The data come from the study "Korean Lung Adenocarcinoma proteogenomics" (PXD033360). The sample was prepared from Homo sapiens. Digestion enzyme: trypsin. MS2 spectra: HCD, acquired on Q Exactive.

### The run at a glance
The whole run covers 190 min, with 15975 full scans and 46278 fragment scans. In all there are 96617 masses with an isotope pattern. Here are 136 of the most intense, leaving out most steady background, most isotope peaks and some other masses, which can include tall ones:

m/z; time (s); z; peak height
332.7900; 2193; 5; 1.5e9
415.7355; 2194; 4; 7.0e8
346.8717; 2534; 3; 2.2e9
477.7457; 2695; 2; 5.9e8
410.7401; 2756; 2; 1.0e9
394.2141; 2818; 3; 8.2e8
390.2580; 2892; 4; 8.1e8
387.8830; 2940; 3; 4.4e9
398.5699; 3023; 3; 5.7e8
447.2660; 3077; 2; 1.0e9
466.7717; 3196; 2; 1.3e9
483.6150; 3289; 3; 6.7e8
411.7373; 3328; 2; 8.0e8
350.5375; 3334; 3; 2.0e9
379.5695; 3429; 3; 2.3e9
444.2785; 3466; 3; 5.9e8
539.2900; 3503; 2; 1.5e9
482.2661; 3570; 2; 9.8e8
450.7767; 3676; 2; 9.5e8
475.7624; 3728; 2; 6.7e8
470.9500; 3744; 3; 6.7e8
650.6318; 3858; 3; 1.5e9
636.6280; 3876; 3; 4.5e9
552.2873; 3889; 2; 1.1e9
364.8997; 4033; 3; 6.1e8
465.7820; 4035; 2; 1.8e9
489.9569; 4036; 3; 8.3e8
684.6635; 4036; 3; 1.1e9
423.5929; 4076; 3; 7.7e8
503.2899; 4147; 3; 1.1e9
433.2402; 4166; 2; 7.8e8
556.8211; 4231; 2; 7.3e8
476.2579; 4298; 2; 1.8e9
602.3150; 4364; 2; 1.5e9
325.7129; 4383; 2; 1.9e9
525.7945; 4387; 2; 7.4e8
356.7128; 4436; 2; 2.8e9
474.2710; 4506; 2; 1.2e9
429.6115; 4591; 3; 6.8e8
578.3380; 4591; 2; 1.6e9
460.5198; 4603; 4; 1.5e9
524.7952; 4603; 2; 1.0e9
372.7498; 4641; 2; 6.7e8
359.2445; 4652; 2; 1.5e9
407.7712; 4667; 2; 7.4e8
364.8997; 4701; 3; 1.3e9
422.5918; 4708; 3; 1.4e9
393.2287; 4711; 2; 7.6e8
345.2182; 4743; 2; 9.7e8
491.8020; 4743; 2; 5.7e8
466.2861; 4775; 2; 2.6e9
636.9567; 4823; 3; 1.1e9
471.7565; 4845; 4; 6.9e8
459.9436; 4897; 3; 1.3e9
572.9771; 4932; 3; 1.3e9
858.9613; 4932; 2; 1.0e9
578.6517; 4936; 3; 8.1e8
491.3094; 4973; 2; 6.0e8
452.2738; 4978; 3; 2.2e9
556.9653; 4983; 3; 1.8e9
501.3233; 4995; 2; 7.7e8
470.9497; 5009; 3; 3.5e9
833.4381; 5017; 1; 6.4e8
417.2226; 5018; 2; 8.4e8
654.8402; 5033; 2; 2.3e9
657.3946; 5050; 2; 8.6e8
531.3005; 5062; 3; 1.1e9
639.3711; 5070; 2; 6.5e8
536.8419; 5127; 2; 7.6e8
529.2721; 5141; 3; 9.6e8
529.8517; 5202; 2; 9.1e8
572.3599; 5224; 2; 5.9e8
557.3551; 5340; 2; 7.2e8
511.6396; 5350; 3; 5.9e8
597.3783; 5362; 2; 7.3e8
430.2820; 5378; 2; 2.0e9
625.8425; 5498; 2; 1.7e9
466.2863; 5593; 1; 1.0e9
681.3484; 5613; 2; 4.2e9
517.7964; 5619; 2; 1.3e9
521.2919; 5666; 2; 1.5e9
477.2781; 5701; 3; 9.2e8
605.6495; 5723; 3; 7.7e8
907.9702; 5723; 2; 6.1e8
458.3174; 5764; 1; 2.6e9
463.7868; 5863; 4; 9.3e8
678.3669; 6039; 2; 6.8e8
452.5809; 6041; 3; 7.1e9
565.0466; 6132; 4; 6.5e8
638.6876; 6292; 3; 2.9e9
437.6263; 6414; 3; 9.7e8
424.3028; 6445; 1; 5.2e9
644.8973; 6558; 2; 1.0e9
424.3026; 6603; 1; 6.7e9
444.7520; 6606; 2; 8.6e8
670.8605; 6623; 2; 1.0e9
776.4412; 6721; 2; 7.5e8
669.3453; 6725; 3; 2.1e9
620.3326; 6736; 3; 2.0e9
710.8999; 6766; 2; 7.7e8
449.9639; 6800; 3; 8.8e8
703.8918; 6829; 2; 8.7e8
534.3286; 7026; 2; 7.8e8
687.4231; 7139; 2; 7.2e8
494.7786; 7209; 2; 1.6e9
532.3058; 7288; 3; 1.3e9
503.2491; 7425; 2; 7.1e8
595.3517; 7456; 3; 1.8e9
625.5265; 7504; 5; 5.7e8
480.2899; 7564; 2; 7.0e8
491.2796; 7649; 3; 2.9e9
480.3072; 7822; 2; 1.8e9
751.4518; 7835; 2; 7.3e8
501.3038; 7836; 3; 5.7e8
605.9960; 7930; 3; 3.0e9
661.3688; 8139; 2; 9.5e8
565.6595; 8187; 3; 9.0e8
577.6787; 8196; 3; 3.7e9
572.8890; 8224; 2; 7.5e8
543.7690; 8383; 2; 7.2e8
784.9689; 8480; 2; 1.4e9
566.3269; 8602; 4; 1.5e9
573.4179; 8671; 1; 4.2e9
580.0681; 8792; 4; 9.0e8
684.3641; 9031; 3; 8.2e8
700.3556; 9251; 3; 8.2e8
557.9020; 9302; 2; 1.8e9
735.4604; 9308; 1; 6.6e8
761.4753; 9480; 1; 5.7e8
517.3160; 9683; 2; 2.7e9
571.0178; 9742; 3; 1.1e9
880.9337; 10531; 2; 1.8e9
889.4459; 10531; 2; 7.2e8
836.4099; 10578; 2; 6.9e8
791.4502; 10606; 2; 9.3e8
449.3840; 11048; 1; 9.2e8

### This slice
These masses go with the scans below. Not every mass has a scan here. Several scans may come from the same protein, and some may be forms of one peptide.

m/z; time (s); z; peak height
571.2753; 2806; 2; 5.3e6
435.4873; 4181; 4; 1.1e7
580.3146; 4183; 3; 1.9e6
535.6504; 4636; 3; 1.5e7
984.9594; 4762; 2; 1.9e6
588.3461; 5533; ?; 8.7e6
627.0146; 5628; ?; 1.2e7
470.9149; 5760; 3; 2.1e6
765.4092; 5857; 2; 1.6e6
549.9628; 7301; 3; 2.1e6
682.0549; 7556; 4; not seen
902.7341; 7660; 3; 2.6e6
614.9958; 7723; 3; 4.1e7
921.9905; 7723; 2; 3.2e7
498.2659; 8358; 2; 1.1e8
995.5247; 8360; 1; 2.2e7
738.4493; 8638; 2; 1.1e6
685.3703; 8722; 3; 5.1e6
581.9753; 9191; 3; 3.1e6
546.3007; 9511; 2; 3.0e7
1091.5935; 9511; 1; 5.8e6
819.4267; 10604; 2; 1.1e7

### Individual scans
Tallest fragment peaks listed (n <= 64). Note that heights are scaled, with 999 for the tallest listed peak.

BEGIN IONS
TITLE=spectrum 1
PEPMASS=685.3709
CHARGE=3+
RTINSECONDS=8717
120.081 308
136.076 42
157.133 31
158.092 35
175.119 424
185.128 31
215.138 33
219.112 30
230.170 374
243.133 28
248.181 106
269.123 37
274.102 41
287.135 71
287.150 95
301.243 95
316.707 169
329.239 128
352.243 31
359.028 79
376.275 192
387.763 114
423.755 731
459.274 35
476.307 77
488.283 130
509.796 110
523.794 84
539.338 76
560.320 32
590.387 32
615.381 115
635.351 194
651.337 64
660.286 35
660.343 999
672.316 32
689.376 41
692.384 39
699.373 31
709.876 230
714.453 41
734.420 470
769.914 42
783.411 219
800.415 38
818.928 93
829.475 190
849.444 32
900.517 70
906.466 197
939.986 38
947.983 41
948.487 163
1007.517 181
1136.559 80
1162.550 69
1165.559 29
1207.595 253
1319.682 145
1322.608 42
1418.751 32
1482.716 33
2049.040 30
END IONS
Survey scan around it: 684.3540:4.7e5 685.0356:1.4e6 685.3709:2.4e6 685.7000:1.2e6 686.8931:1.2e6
Possible peptides:
1. [TMT6plex]-VFRVDAETGDVFAIER with an M+1 precursor - very strong
Explained peaks:
- 175.119: y1
- 488.283: y4
- 635.351: y5
- 734.420: y6
- 849.444: y7
- 906.466: y8
- 1007.517: y9
- 1136.559: y10
- 1207.595: y11
- 329.239: b1
- 476.307: b2
- 316.707: b3²⁺
- 423.755: b5²⁺
- 459.274: b6²⁺
- 523.794: b7²⁺
- 1319.682: b10
- 660.343: b10²⁺
- 1418.751: b11
- 709.876: b11²⁺
- 783.411: b12²⁺
- 818.928: b13²⁺
- 939.986: b15²⁺
- 158.092: y1-NH3
- 287.135: y2-NH3
- 615.381: b3-NH3
- 714.453: b4-NH3
- 829.475: b5-NH3
- 900.517: b6-NH3
- 651.337: b10-H2O²⁺
- 301.243: a1
- 157.133: AI-CO internal
- 185.128: AI internal
- 215.138: IE-CO internal
- 219.112: FA internal
- 243.133: IE internal
- 274.102: TGD internal
- 120.081: imm(F)
- 230.170: cleaved tag

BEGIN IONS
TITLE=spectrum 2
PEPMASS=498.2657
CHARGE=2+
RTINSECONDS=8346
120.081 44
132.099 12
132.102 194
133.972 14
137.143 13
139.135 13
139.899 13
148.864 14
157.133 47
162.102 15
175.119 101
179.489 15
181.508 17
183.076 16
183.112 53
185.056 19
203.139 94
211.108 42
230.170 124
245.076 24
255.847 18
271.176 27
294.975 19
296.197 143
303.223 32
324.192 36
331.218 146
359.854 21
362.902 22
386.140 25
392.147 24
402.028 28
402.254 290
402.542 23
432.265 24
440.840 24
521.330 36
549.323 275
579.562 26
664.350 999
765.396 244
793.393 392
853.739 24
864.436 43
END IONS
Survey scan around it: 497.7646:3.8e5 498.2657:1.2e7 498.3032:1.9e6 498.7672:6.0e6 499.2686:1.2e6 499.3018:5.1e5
Possible peptides:
1. [TMT6plex]-TAFDEAI - very strong
Explained peaks:
- 132.102: y1
- 203.139: y2
- 331.218: b1
- 402.254: b2
- 549.323: b3
- 664.350: b4
- 793.393: b5
- 864.436: b6
- 303.223: a1
- 521.330: a3
- 765.396: a5
- 245.076: DE internal
- 392.147: FDE internal
- 120.081: imm(F)
- 230.170: cleaved tag

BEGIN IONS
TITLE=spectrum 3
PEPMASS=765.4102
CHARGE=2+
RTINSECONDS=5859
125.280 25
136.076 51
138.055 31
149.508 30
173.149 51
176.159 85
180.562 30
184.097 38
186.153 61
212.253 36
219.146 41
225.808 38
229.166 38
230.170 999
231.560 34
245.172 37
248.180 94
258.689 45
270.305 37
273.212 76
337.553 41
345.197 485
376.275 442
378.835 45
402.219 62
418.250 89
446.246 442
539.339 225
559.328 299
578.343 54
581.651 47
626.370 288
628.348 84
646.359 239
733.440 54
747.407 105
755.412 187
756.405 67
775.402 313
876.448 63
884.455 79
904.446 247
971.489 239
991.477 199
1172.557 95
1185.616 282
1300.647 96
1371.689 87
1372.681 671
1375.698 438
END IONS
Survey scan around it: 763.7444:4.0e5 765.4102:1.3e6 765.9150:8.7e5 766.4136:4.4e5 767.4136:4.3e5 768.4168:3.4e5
Possible peptides:
1. [TMT6plex]-DTLSEESYK[TMT6plex] - very strong
Explained peaks:
- 376.275: y1
- 539.339: y2
- 626.370: y3
- 755.412: y4
- 884.455: y5
- 971.489: y6
- 1185.616: y8
- 345.197: b1
- 446.246: b2
- 559.328: b3
- 646.359: b4
- 775.402: b5
- 904.446: b6
- 991.477: b7
- 628.348: b4-H2O
- 418.250: a2
- 747.407: a5
- 876.448: a6
- 756.405: precursor-H2O²⁺
- 136.076: imm(Y)
- 230.170: cleaved tag

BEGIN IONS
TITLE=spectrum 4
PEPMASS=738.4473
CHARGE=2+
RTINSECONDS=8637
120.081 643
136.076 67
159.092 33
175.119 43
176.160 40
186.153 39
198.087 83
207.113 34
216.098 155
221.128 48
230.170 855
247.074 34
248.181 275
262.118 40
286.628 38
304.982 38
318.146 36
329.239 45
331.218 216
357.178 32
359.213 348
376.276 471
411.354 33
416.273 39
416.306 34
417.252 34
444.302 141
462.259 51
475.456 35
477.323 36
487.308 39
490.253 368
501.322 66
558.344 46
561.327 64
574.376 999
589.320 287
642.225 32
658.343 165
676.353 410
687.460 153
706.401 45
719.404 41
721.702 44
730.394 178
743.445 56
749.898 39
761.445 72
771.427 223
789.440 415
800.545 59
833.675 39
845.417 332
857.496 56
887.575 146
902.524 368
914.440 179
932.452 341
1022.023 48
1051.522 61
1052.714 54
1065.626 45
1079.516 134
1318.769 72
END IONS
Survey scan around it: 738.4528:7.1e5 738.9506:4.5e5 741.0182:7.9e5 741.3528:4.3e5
Possible peptides:
1. [TMT6plex]-EMVSLLPTK[TMT6plex] - very strong
Explained peaks:
- 376.276: y1
- 477.323: y2
- 574.376: y3
- 687.460: y4
- 800.545: y5
- 887.575: y6
- 359.213: b1
- 490.253: b2
- 589.320: b3
- 676.353: b4
- 789.440: b5
- 902.524: b6
- 658.343: b4-H2O
- 771.427: b5-H2O
- 331.218: a1
- 462.259: a2
- 561.327: a3
- 761.445: a5
- 318.146: MVS internal
- 230.170: cleaved tag

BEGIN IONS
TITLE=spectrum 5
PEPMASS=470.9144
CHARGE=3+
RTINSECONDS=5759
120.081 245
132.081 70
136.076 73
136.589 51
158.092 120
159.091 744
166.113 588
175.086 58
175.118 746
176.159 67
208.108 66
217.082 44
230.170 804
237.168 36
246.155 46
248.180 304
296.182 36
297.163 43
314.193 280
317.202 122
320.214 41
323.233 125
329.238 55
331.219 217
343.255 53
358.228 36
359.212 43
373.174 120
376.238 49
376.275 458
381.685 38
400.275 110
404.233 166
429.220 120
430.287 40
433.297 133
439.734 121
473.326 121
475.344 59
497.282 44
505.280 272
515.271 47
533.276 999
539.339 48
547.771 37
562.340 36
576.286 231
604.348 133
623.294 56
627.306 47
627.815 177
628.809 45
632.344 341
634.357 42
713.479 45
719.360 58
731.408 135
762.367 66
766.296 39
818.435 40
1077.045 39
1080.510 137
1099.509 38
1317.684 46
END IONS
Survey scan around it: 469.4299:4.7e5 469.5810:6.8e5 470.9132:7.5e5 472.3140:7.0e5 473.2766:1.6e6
Possible peptides:
1. [TMT6plex]-SSEVWFDRR - very strong
Explained peaks:
- 175.118: y1
- 331.219: y2
- 166.113: y2²⁺
- 297.163: y4²⁺
- 439.734: y6²⁺
- 547.771: y8²⁺
- 317.202: b1
- 404.233: b2
- 533.276: b3
- 632.344: b4
- 1080.510: b7
- 158.092: y1-NH3
- 314.193: y2-NH3
- 429.220: y3-NH3
- 576.286: y4-NH3
- 762.367: y5-NH3
- 381.685: y5-NH3²⁺
- 376.238: a2
- 505.280: a3
- 604.348: a4
- 217.082: SE internal
- 120.081: imm(F)
- 159.091: imm(W)
- 230.170: cleaved tag

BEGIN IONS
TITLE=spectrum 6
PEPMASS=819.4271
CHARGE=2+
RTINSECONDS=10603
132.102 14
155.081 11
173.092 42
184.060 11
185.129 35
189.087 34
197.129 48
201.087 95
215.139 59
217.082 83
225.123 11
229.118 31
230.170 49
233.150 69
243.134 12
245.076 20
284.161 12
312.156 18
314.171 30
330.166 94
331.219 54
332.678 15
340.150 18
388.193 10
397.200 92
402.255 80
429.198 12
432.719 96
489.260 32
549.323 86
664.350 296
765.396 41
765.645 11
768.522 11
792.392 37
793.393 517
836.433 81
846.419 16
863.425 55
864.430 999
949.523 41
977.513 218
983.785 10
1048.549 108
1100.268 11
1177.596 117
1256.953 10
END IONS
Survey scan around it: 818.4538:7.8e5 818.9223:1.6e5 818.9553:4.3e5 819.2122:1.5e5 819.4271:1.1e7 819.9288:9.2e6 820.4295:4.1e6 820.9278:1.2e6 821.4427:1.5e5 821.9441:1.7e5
Against scan 2, the neutral mass is about 642.32 Da heavier. The peaks in common include that scan's b1, b2, b3, b4, b5, b6 and y1.
Possible peptides:
1. [TMT6plex]-TAFDEAIAELDTL - very strong
Explained peaks:
- 132.102: y1
- 233.150: y2
- 331.219: b1
- 402.255: b2
- 549.323: b3
- 664.350: b4
- 793.393: b5
- 864.430: b6
- 977.513: b7
- 1048.549: b8
- 1177.596: b9
- 215.139: y2-H2O
- 330.166: y3-H2O
- 846.419: b6-H2O
- 765.396: a5
- 836.433: a6
- 949.523: a7
- 173.092: EA-CO internal
- 185.129: AI internal
- 189.087: DT-CO internal
- 201.087: EA internal
- 217.082: DT internal
- 225.123: EL-H2O internal
- 229.118: LD internal
- 243.134: EL internal
- 245.076: DE internal
- 314.171: EAI internal
- 429.198: DEAI internal
- 230.170: cleaved tag

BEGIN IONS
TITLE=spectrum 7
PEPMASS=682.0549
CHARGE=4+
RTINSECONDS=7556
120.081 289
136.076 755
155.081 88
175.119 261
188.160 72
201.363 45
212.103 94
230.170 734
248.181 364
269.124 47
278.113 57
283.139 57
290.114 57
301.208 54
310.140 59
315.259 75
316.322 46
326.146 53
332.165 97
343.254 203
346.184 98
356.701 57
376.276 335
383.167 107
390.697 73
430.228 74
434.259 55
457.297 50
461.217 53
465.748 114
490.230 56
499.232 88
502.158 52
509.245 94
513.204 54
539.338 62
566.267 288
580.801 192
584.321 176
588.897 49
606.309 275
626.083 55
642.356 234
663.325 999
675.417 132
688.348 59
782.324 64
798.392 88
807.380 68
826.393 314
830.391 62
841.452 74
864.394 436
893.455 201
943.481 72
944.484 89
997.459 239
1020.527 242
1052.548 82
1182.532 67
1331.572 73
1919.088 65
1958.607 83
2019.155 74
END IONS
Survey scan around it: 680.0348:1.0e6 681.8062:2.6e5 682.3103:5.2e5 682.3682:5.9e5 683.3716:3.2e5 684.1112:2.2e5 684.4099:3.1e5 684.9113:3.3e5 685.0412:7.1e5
Possible peptides:
1. [TMT6plex]-GFGDGYNGYGGGPGGGNFGGSPGYGGGR with an M+1 precursor - strong
Explained peaks:
- 175.119: y1
- 346.184: y4
- 509.245: y5
- 566.267: y6
- 332.165: y7²⁺
- 807.380: y9
- 864.394: y10
- 1182.532: y13
- 434.259: b2
- 606.309: b4
- 663.325: b5
- 826.393: b6
- 997.459: b8
- 1331.572: b12
- 155.081: GP internal
- 212.103: GGP internal
- 269.124: GGGP internal
- 278.113: YN internal
- 383.167: PGGGN internal
- 120.081: imm(F)
- 136.076: imm(Y)
- 230.170: cleaved tag

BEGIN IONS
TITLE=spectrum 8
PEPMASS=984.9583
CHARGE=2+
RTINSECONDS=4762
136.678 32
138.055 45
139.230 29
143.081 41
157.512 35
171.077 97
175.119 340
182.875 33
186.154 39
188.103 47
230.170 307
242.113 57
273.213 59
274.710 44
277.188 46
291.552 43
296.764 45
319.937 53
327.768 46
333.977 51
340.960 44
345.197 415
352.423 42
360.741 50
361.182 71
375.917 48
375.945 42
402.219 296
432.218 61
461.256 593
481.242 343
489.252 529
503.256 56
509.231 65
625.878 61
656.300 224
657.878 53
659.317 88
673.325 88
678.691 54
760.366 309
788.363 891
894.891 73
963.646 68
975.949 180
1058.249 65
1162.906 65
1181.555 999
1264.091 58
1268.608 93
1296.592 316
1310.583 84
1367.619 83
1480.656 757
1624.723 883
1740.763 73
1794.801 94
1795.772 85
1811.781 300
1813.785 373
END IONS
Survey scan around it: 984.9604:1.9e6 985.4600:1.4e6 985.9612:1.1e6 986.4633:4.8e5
Possible peptides: none found

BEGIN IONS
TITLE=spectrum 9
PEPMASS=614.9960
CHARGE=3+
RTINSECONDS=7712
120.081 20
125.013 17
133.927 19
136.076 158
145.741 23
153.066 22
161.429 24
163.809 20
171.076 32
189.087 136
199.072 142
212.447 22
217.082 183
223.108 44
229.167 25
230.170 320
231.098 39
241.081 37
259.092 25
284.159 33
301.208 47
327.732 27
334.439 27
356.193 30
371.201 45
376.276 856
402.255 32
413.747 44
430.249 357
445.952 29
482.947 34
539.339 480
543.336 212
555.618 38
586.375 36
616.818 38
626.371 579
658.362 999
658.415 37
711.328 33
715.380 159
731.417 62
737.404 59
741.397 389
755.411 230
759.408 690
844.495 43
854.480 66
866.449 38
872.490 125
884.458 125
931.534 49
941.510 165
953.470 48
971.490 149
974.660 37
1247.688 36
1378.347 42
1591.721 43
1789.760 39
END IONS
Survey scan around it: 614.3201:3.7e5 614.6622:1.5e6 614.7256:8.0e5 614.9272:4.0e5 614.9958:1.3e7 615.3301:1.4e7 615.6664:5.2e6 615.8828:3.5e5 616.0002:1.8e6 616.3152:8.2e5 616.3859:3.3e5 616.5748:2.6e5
Against scan 3, this peptide measures about 313.16 Da heavier. Shared peaks include scan 3's y1, y2, y3, y4, y5 and y6. Shifted by that mass: scan 3's b1 to 658.362 (b4 here), b2 to 759.408 (b5 here), b3 to 872.490 (b6 here).
Possible peptides:
1. [TMT6plex]-AELDTLSEESYK[TMT6plex] - very strong
Explained peaks:
- 376.276: y1
- 539.339: y2
- 626.371: y3
- 755.411: y4
- 884.458: y5
- 971.490: y6
- 301.208: b1
- 430.249: b2
- 543.336: b3
- 658.362: b4
- 759.408: b5
- 872.490: b6
- 737.404: y4-H2O
- 866.449: y5-H2O
- 953.470: y6-H2O
- 741.397: b5-H2O
- 854.480: b6-H2O
- 941.510: b7-H2O
- 402.255: a2
- 731.417: a5
- 844.495: a6
- 189.087: DT-CO internal
- 199.072: DT-H2O internal
- 217.082: DT internal
- 231.098: EE-CO internal
- 241.081: EE-H2O internal
- 259.092: EE internal
- 136.076: imm(Y)
- 230.170: cleaved tag

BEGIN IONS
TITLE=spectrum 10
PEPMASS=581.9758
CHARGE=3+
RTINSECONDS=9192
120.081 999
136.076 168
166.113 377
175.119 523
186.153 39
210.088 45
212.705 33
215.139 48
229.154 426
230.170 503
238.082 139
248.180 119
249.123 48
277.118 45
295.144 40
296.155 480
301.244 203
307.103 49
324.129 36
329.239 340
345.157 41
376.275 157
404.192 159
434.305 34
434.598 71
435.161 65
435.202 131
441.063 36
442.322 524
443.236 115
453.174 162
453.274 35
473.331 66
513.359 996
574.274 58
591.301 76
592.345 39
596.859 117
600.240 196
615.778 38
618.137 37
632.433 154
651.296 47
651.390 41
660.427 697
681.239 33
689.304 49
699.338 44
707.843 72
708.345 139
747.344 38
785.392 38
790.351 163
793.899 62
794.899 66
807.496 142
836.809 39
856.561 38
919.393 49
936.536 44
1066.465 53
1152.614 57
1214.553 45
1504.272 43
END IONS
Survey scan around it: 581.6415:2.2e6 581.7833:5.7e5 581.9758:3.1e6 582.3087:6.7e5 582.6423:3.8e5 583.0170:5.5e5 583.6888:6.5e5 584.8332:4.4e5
Possible peptides:
1. [TMT6plex]-VLAFFETDMERR with an M+1 precursor - very strong
Explained peaks:
- 175.119: y1
- 166.113: y2²⁺
- 591.301: y4
- 296.155: y4²⁺
- 404.192: y6²⁺
- 615.778: y9²⁺
- 651.296: y10²⁺
- 707.843: y11²⁺
- 329.239: b1
- 442.322: b2
- 513.359: b3
- 660.427: b4
- 807.496: b5
- 936.536: b6
- 1152.614: b8
- 443.236: y3-NH3
- 574.274: y4-NH3
- 689.304: y5-NH3
- 345.157: y5-NH3²⁺
- 790.351: y6-NH3
- 919.393: y7-NH3
- 1066.465: y8-NH3
- 301.244: a1
- 632.433: a4
- 249.123: FE-CO internal
- 277.118: FE internal
- 295.144: FF internal
- 120.081: imm(F)
- 230.170: cleaved tag
- 708.345: y11²⁺ M+1

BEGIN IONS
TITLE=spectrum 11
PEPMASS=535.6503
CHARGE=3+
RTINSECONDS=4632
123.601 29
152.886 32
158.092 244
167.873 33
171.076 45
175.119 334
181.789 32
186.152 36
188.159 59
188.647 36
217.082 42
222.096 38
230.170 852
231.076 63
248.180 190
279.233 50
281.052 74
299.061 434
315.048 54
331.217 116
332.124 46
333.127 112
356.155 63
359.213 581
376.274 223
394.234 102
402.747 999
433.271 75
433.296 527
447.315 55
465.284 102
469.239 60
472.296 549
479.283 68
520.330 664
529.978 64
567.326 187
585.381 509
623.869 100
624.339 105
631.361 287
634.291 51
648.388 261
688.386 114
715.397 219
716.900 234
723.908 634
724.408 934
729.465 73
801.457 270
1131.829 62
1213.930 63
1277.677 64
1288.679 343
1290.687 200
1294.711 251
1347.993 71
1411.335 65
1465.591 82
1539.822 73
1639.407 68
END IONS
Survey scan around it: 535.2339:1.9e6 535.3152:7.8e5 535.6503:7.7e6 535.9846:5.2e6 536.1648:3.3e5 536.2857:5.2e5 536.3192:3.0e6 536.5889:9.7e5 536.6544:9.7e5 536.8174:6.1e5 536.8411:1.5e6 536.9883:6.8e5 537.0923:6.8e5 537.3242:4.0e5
Possible peptides:
1. [TMT6plex]-EIITDRQSGK[TMT6plex] - very strong
Explained peaks:
- 376.274: y1
- 433.296: y2
- 520.330: y3
- 648.388: y4
- 402.747: y5²⁺
- 567.326: y8²⁺
- 623.869: y9²⁺
- 359.213: b1
- 472.296: b2
- 585.381: b3
- 801.457: b5
- 479.283: b6²⁺
- 631.361: y4-NH3
- 394.234: y5-NH3²⁺
- 331.217: a1
- 529.978: precursor-NH3³⁺
- 217.082: TD internal
- 230.170: cleaved tag

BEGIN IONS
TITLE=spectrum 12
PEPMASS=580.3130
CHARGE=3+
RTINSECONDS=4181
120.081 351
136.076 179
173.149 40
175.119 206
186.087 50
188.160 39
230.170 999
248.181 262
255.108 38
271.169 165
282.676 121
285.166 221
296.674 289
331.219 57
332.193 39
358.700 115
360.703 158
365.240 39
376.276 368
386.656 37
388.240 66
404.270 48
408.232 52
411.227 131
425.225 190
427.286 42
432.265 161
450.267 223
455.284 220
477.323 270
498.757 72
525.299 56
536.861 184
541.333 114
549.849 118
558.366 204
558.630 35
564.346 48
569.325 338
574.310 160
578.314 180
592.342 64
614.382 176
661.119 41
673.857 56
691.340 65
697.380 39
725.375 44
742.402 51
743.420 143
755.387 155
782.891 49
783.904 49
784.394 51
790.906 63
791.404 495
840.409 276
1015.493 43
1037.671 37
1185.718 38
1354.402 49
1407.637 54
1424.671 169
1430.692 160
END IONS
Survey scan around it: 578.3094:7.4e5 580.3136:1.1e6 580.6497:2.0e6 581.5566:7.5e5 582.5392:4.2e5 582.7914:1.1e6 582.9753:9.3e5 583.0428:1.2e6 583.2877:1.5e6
Possible peptides:
1. [TMT6plex]-YGQFDREHTK[TMT6plex] - very strong
Explained peaks:
- 376.276: y1
- 477.323: y2
- 614.382: y3
- 743.420: y4
- 450.267: y5²⁺
- 673.857: y9²⁺
- 578.314: b3
- 840.409: b5
- 498.757: b6²⁺
- 365.240: a1
- 574.310: precursor-H2O³⁺
- 120.081: imm(F)
- 136.076: imm(Y)
- 230.170: cleaved tag

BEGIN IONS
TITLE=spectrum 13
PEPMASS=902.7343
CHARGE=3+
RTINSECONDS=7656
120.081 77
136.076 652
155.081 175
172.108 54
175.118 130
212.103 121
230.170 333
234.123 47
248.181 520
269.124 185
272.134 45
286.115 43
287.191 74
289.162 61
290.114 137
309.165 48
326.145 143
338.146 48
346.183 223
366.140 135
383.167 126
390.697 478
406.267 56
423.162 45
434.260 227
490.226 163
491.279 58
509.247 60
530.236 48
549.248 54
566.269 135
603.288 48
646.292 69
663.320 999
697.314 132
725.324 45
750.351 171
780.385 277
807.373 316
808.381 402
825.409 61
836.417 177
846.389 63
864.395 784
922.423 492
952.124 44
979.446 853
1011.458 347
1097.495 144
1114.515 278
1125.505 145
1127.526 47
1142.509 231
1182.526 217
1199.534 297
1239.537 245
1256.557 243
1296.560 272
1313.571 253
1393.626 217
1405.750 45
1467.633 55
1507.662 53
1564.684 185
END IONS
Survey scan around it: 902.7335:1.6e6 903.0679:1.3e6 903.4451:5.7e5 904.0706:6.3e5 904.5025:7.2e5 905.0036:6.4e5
Possible peptides:
1. [TMT6plex]-GFGD[Dehydrated]GYNGYGGGPGGGNFGGSPGYGGGR - strong
Explained peaks:
- 175.118: y1
- 289.162: y3
- 346.183: y4
- 509.247: y5
- 566.269: y6
- 663.320: y7
- 750.351: y8
- 807.373: y9
- 864.395: y10
- 1011.458: y11
- 1125.505: y12
- 1182.526: y13
- 1239.537: y14
- 1296.560: y15
- 1393.626: y16
- 697.314: y16²⁺
- 1507.662: y18
- 1564.684: y19
- 287.191: b1
- 434.260: b2
- 491.279: b3
- 808.381: b6
- 922.423: b7
- 979.446: b8
- 1142.509: b9
- 1199.534: b10
- 1256.557: b11
- 1313.571: b12
- 1467.633: b14
- 272.134: y3-NH3
- 646.292: y7-NH3
- 846.389: y10-H2O
- 406.267: a2
- 780.385: a6
- 1114.515: a9
- 155.081: GP internal
- 212.103: GGP internal
- 269.124: GGGP internal
- 286.115: GGGN internal
- 383.167: PGGGN internal
- 530.236: PGGGNF internal
- 120.081: imm(F)
- 136.076: imm(Y)
- 230.170: cleaved tag

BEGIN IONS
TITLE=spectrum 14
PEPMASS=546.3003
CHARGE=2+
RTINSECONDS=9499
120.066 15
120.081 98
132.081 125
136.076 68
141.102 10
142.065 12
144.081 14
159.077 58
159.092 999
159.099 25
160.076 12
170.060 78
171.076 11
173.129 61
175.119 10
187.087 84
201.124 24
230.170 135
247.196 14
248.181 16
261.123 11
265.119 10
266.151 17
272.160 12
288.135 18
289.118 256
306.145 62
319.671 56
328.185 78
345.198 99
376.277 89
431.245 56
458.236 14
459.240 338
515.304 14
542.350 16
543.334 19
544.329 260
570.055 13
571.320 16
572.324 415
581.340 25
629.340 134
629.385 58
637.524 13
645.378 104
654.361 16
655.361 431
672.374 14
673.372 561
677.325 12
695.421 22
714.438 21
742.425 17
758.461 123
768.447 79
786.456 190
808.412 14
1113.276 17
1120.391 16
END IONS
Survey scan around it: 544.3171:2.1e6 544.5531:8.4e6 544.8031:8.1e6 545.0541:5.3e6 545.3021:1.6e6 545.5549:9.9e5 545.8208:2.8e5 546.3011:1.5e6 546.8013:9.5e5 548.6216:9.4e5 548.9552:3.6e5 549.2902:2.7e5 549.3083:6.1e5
Possible peptides:
1. [TMT6plex]-DNLTLWT - very strong
Explained peaks:
- 120.066: y1
- 306.145: y2
- 345.198: b1
- 459.240: b2
- 572.324: b3
- 673.372: b4
- 786.456: b5
- 288.135: y2-H2O
- 655.361: b4-H2O
- 768.447: b5-H2O
- 431.245: a2
- 544.329: a3
- 645.378: a4
- 758.461: a5
- 159.092: imm(W)
- 230.170: cleaved tag

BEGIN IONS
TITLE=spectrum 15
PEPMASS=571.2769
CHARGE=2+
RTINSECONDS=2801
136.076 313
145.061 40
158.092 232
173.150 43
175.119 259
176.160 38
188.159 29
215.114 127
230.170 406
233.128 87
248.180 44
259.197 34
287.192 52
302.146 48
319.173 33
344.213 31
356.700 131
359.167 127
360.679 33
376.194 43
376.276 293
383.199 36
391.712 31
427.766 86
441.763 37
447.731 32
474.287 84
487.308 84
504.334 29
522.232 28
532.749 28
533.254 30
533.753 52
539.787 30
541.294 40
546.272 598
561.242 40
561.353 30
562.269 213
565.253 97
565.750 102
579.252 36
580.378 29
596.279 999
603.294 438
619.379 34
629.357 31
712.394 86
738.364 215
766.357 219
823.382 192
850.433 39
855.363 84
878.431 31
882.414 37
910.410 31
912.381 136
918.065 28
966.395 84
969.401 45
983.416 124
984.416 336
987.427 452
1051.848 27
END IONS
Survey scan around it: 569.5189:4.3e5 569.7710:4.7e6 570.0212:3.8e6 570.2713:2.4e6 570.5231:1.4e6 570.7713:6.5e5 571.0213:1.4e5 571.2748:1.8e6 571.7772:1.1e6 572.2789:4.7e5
Possible peptides:
1. [TMT6plex]-GGSDGYGSGR - very strong
Explained peaks:
- 175.119: y1
- 319.173: y3
- 376.194: y4
- 596.279: y6
- 855.363: y9
- 287.192: b1
- 344.213: b2
- 546.272: b4
- 603.294: b5
- 766.357: b6
- 823.382: b7
- 910.410: b8
- 158.092: y1-NH3
- 215.114: y2-NH3
- 302.146: y3-NH3
- 359.167: y4-NH3
- 522.232: y5-NH3
- 579.252: y6-NH3
- 259.197: a1
- 738.364: a6
- 882.414: a8
- 562.269: precursor-H2O²⁺
- 145.061: GS internal
- 136.076: imm(Y)
- 230.170: cleaved tag

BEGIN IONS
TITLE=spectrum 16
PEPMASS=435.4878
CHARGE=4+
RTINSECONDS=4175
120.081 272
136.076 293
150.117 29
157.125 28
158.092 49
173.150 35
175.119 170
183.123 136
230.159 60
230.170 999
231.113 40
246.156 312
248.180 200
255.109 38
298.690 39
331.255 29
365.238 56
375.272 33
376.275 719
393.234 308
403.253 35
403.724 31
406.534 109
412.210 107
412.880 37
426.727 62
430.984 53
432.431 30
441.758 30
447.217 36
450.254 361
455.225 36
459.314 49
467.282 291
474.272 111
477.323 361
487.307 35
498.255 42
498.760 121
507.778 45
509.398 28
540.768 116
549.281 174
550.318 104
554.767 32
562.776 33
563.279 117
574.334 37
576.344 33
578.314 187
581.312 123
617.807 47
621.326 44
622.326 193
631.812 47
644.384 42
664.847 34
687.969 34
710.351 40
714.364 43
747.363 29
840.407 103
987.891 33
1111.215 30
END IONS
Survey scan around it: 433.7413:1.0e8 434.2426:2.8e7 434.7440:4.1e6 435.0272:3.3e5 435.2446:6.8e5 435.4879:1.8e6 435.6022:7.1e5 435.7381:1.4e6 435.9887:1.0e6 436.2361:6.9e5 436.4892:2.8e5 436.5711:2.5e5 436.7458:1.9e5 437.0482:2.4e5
Same neutral mass as scan 12, at another charge and at about the same time. The peaks in common include scan 12's b3, b5, b6²⁺, y1 and y2.
Possible peptides:
1. [TMT6plex]-YGQFDREHTK[TMT6plex] - very strong
Explained peaks:
- 376.275: y1
- 477.323: y2
- 507.778: y6²⁺
- 581.312: y7²⁺
- 393.234: b1
- 450.254: b2
- 578.314: b3
- 840.407: b5
- 498.760: b6²⁺
- 563.279: b7²⁺
- 631.812: b8²⁺
- 455.225: b9³⁺
- 459.314: y2-H2O
- 230.159: y2-H2O²⁺
- 298.690: y3-H2O²⁺
- 441.758: y5-NH3²⁺
- 664.847: y9-H2O²⁺
- 554.767: b7-NH3²⁺
- 365.238: a1
- 550.318: a3
- 430.984: precursor-H2O⁴⁺
- 120.081: imm(F)
- 136.076: imm(Y)
- 230.170: cleaved tag

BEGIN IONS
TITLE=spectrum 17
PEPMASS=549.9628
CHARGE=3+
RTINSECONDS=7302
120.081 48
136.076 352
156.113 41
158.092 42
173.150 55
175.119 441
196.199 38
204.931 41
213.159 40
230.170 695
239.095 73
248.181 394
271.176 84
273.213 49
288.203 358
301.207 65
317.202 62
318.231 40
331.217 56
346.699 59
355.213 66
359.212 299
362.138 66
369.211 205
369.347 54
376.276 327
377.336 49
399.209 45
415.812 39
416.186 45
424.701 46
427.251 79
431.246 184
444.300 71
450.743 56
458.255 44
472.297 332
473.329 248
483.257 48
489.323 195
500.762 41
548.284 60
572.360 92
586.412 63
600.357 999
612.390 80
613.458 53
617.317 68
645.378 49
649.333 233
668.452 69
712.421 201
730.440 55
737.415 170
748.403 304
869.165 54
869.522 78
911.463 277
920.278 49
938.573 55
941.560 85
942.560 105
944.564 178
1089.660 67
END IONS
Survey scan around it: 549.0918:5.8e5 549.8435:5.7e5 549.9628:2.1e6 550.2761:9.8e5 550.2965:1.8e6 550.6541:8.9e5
Possible peptides:
1. [TMT6plex]-ELQHYVTMELR - very strong
Explained peaks:
- 175.119: y1
- 288.203: y2
- 548.284: y4
- 649.333: y5
- 748.403: y6
- 911.463: y7
- 359.212: b1
- 472.297: b2
- 600.357: b3
- 737.415: b4
- 369.211: b4²⁺
- 450.743: b5²⁺
- 158.092: y1-NH3
- 271.176: y2-NH3
- 331.217: a1
- 444.300: a2
- 572.360: a3
- 362.138: TME internal
- 136.076: imm(Y)
- 230.170: cleaved tag

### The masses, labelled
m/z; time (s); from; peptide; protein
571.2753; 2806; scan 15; [TMT6plex]-GGSDGYGSGR; HNRNPA2B1
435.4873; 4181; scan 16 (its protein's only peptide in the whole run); [TMT6plex]-YGQFDREHTK[TMT6plex]; CDH5 (rests on one peptide)
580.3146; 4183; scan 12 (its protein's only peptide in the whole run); [TMT6plex]-YGQFDREHTK[TMT6plex]; CDH5 (rests on one peptide)
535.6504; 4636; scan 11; [TMT6plex]-EIITDRQSGK[TMT6plex]; HNRNPA2B1
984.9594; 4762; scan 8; unassigned; -
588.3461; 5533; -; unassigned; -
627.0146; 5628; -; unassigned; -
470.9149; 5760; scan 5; [TMT6plex]-SSEVWFDRR; MTOR
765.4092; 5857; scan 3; [TMT6plex]-DTLSEESYK[TMT6plex]; YWHAZ (or a close relative)
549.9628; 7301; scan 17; [TMT6plex]-ELQHYVTMELR; MTOR
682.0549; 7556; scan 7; [TMT6plex]-GFGDGYNGYGGGPGGGNFGGSPGYGGGR with an M+1 precursor; HNRNPA2B1
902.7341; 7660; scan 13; [TMT6plex]-GFGD[Dehydrated]GYNGYGGGPGGGNFGGSPGYGGGR; HNRNPA2B1
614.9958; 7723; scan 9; [TMT6plex]-AELDTLSEESYK[TMT6plex]; YWHAZ (or a close relative)
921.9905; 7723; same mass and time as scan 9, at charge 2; [TMT6plex]-AELDTLSEESYK[TMT6plex]; YWHAZ (or a close relative)
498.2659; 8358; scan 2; [TMT6plex]-TAFDEAI; YWHAZ (or a close relative)
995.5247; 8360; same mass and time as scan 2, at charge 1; [TMT6plex]-TAFDEAI; YWHAZ (or a close relative)
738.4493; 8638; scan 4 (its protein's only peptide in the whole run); [TMT6plex]-EMVSLLPTK[TMT6plex]; KIFBP (rests on one peptide)
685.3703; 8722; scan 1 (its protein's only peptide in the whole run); [TMT6plex]-VFRVDAETGDVFAIER with an M+1 precursor; CDH5 (rests on one peptide)
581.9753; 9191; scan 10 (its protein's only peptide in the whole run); [TMT6plex]-VLAFFETDMERR with an M+1 precursor; KIFBP (rests on one peptide)
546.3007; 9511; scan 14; [TMT6plex]-DNLTLWT; YWHAZ (or a close relative)
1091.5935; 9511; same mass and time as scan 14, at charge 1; [TMT6plex]-DNLTLWT; YWHAZ (or a close relative)
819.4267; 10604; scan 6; [TMT6plex]-TAFDEAIAELDTL; YWHAZ (or a close relative)

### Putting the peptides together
- Scans 1, 12 and 16: 2 peptides of Cadherin-5 (CDH5, P33151). These scans cover residues 92-107 and 540-549 of its 784 residues.
- Scans 2, 3, 6, 9 and 14: 5 peptides of 14-3-3 protein zeta/delta (YWHAZ, P63104). These scans cover residues 194-212 and 223-229 of its 245 residues. Each could also come from a close relative.
- Scans 4 and 10: 2 peptides of KIF-binding protein (KIFBP, Q96EK5). These scans cover residues 432-443 and 602-610 of its 621 residues.
- Scans 5 and 17: 2 peptides of Serine/threonine-protein kinase mTOR (MTOR, P42345). These scans cover residues 43-53 and 2309-2317 of its 2549 residues.
- Scans 7, 11, 13 and 15: 3 peptides of Heterogeneous nuclear ribonucleoproteins A2/B1 (HNRNPA2B1, P22626). These scans cover residues 142-151 and 229-266 of its 353 residues.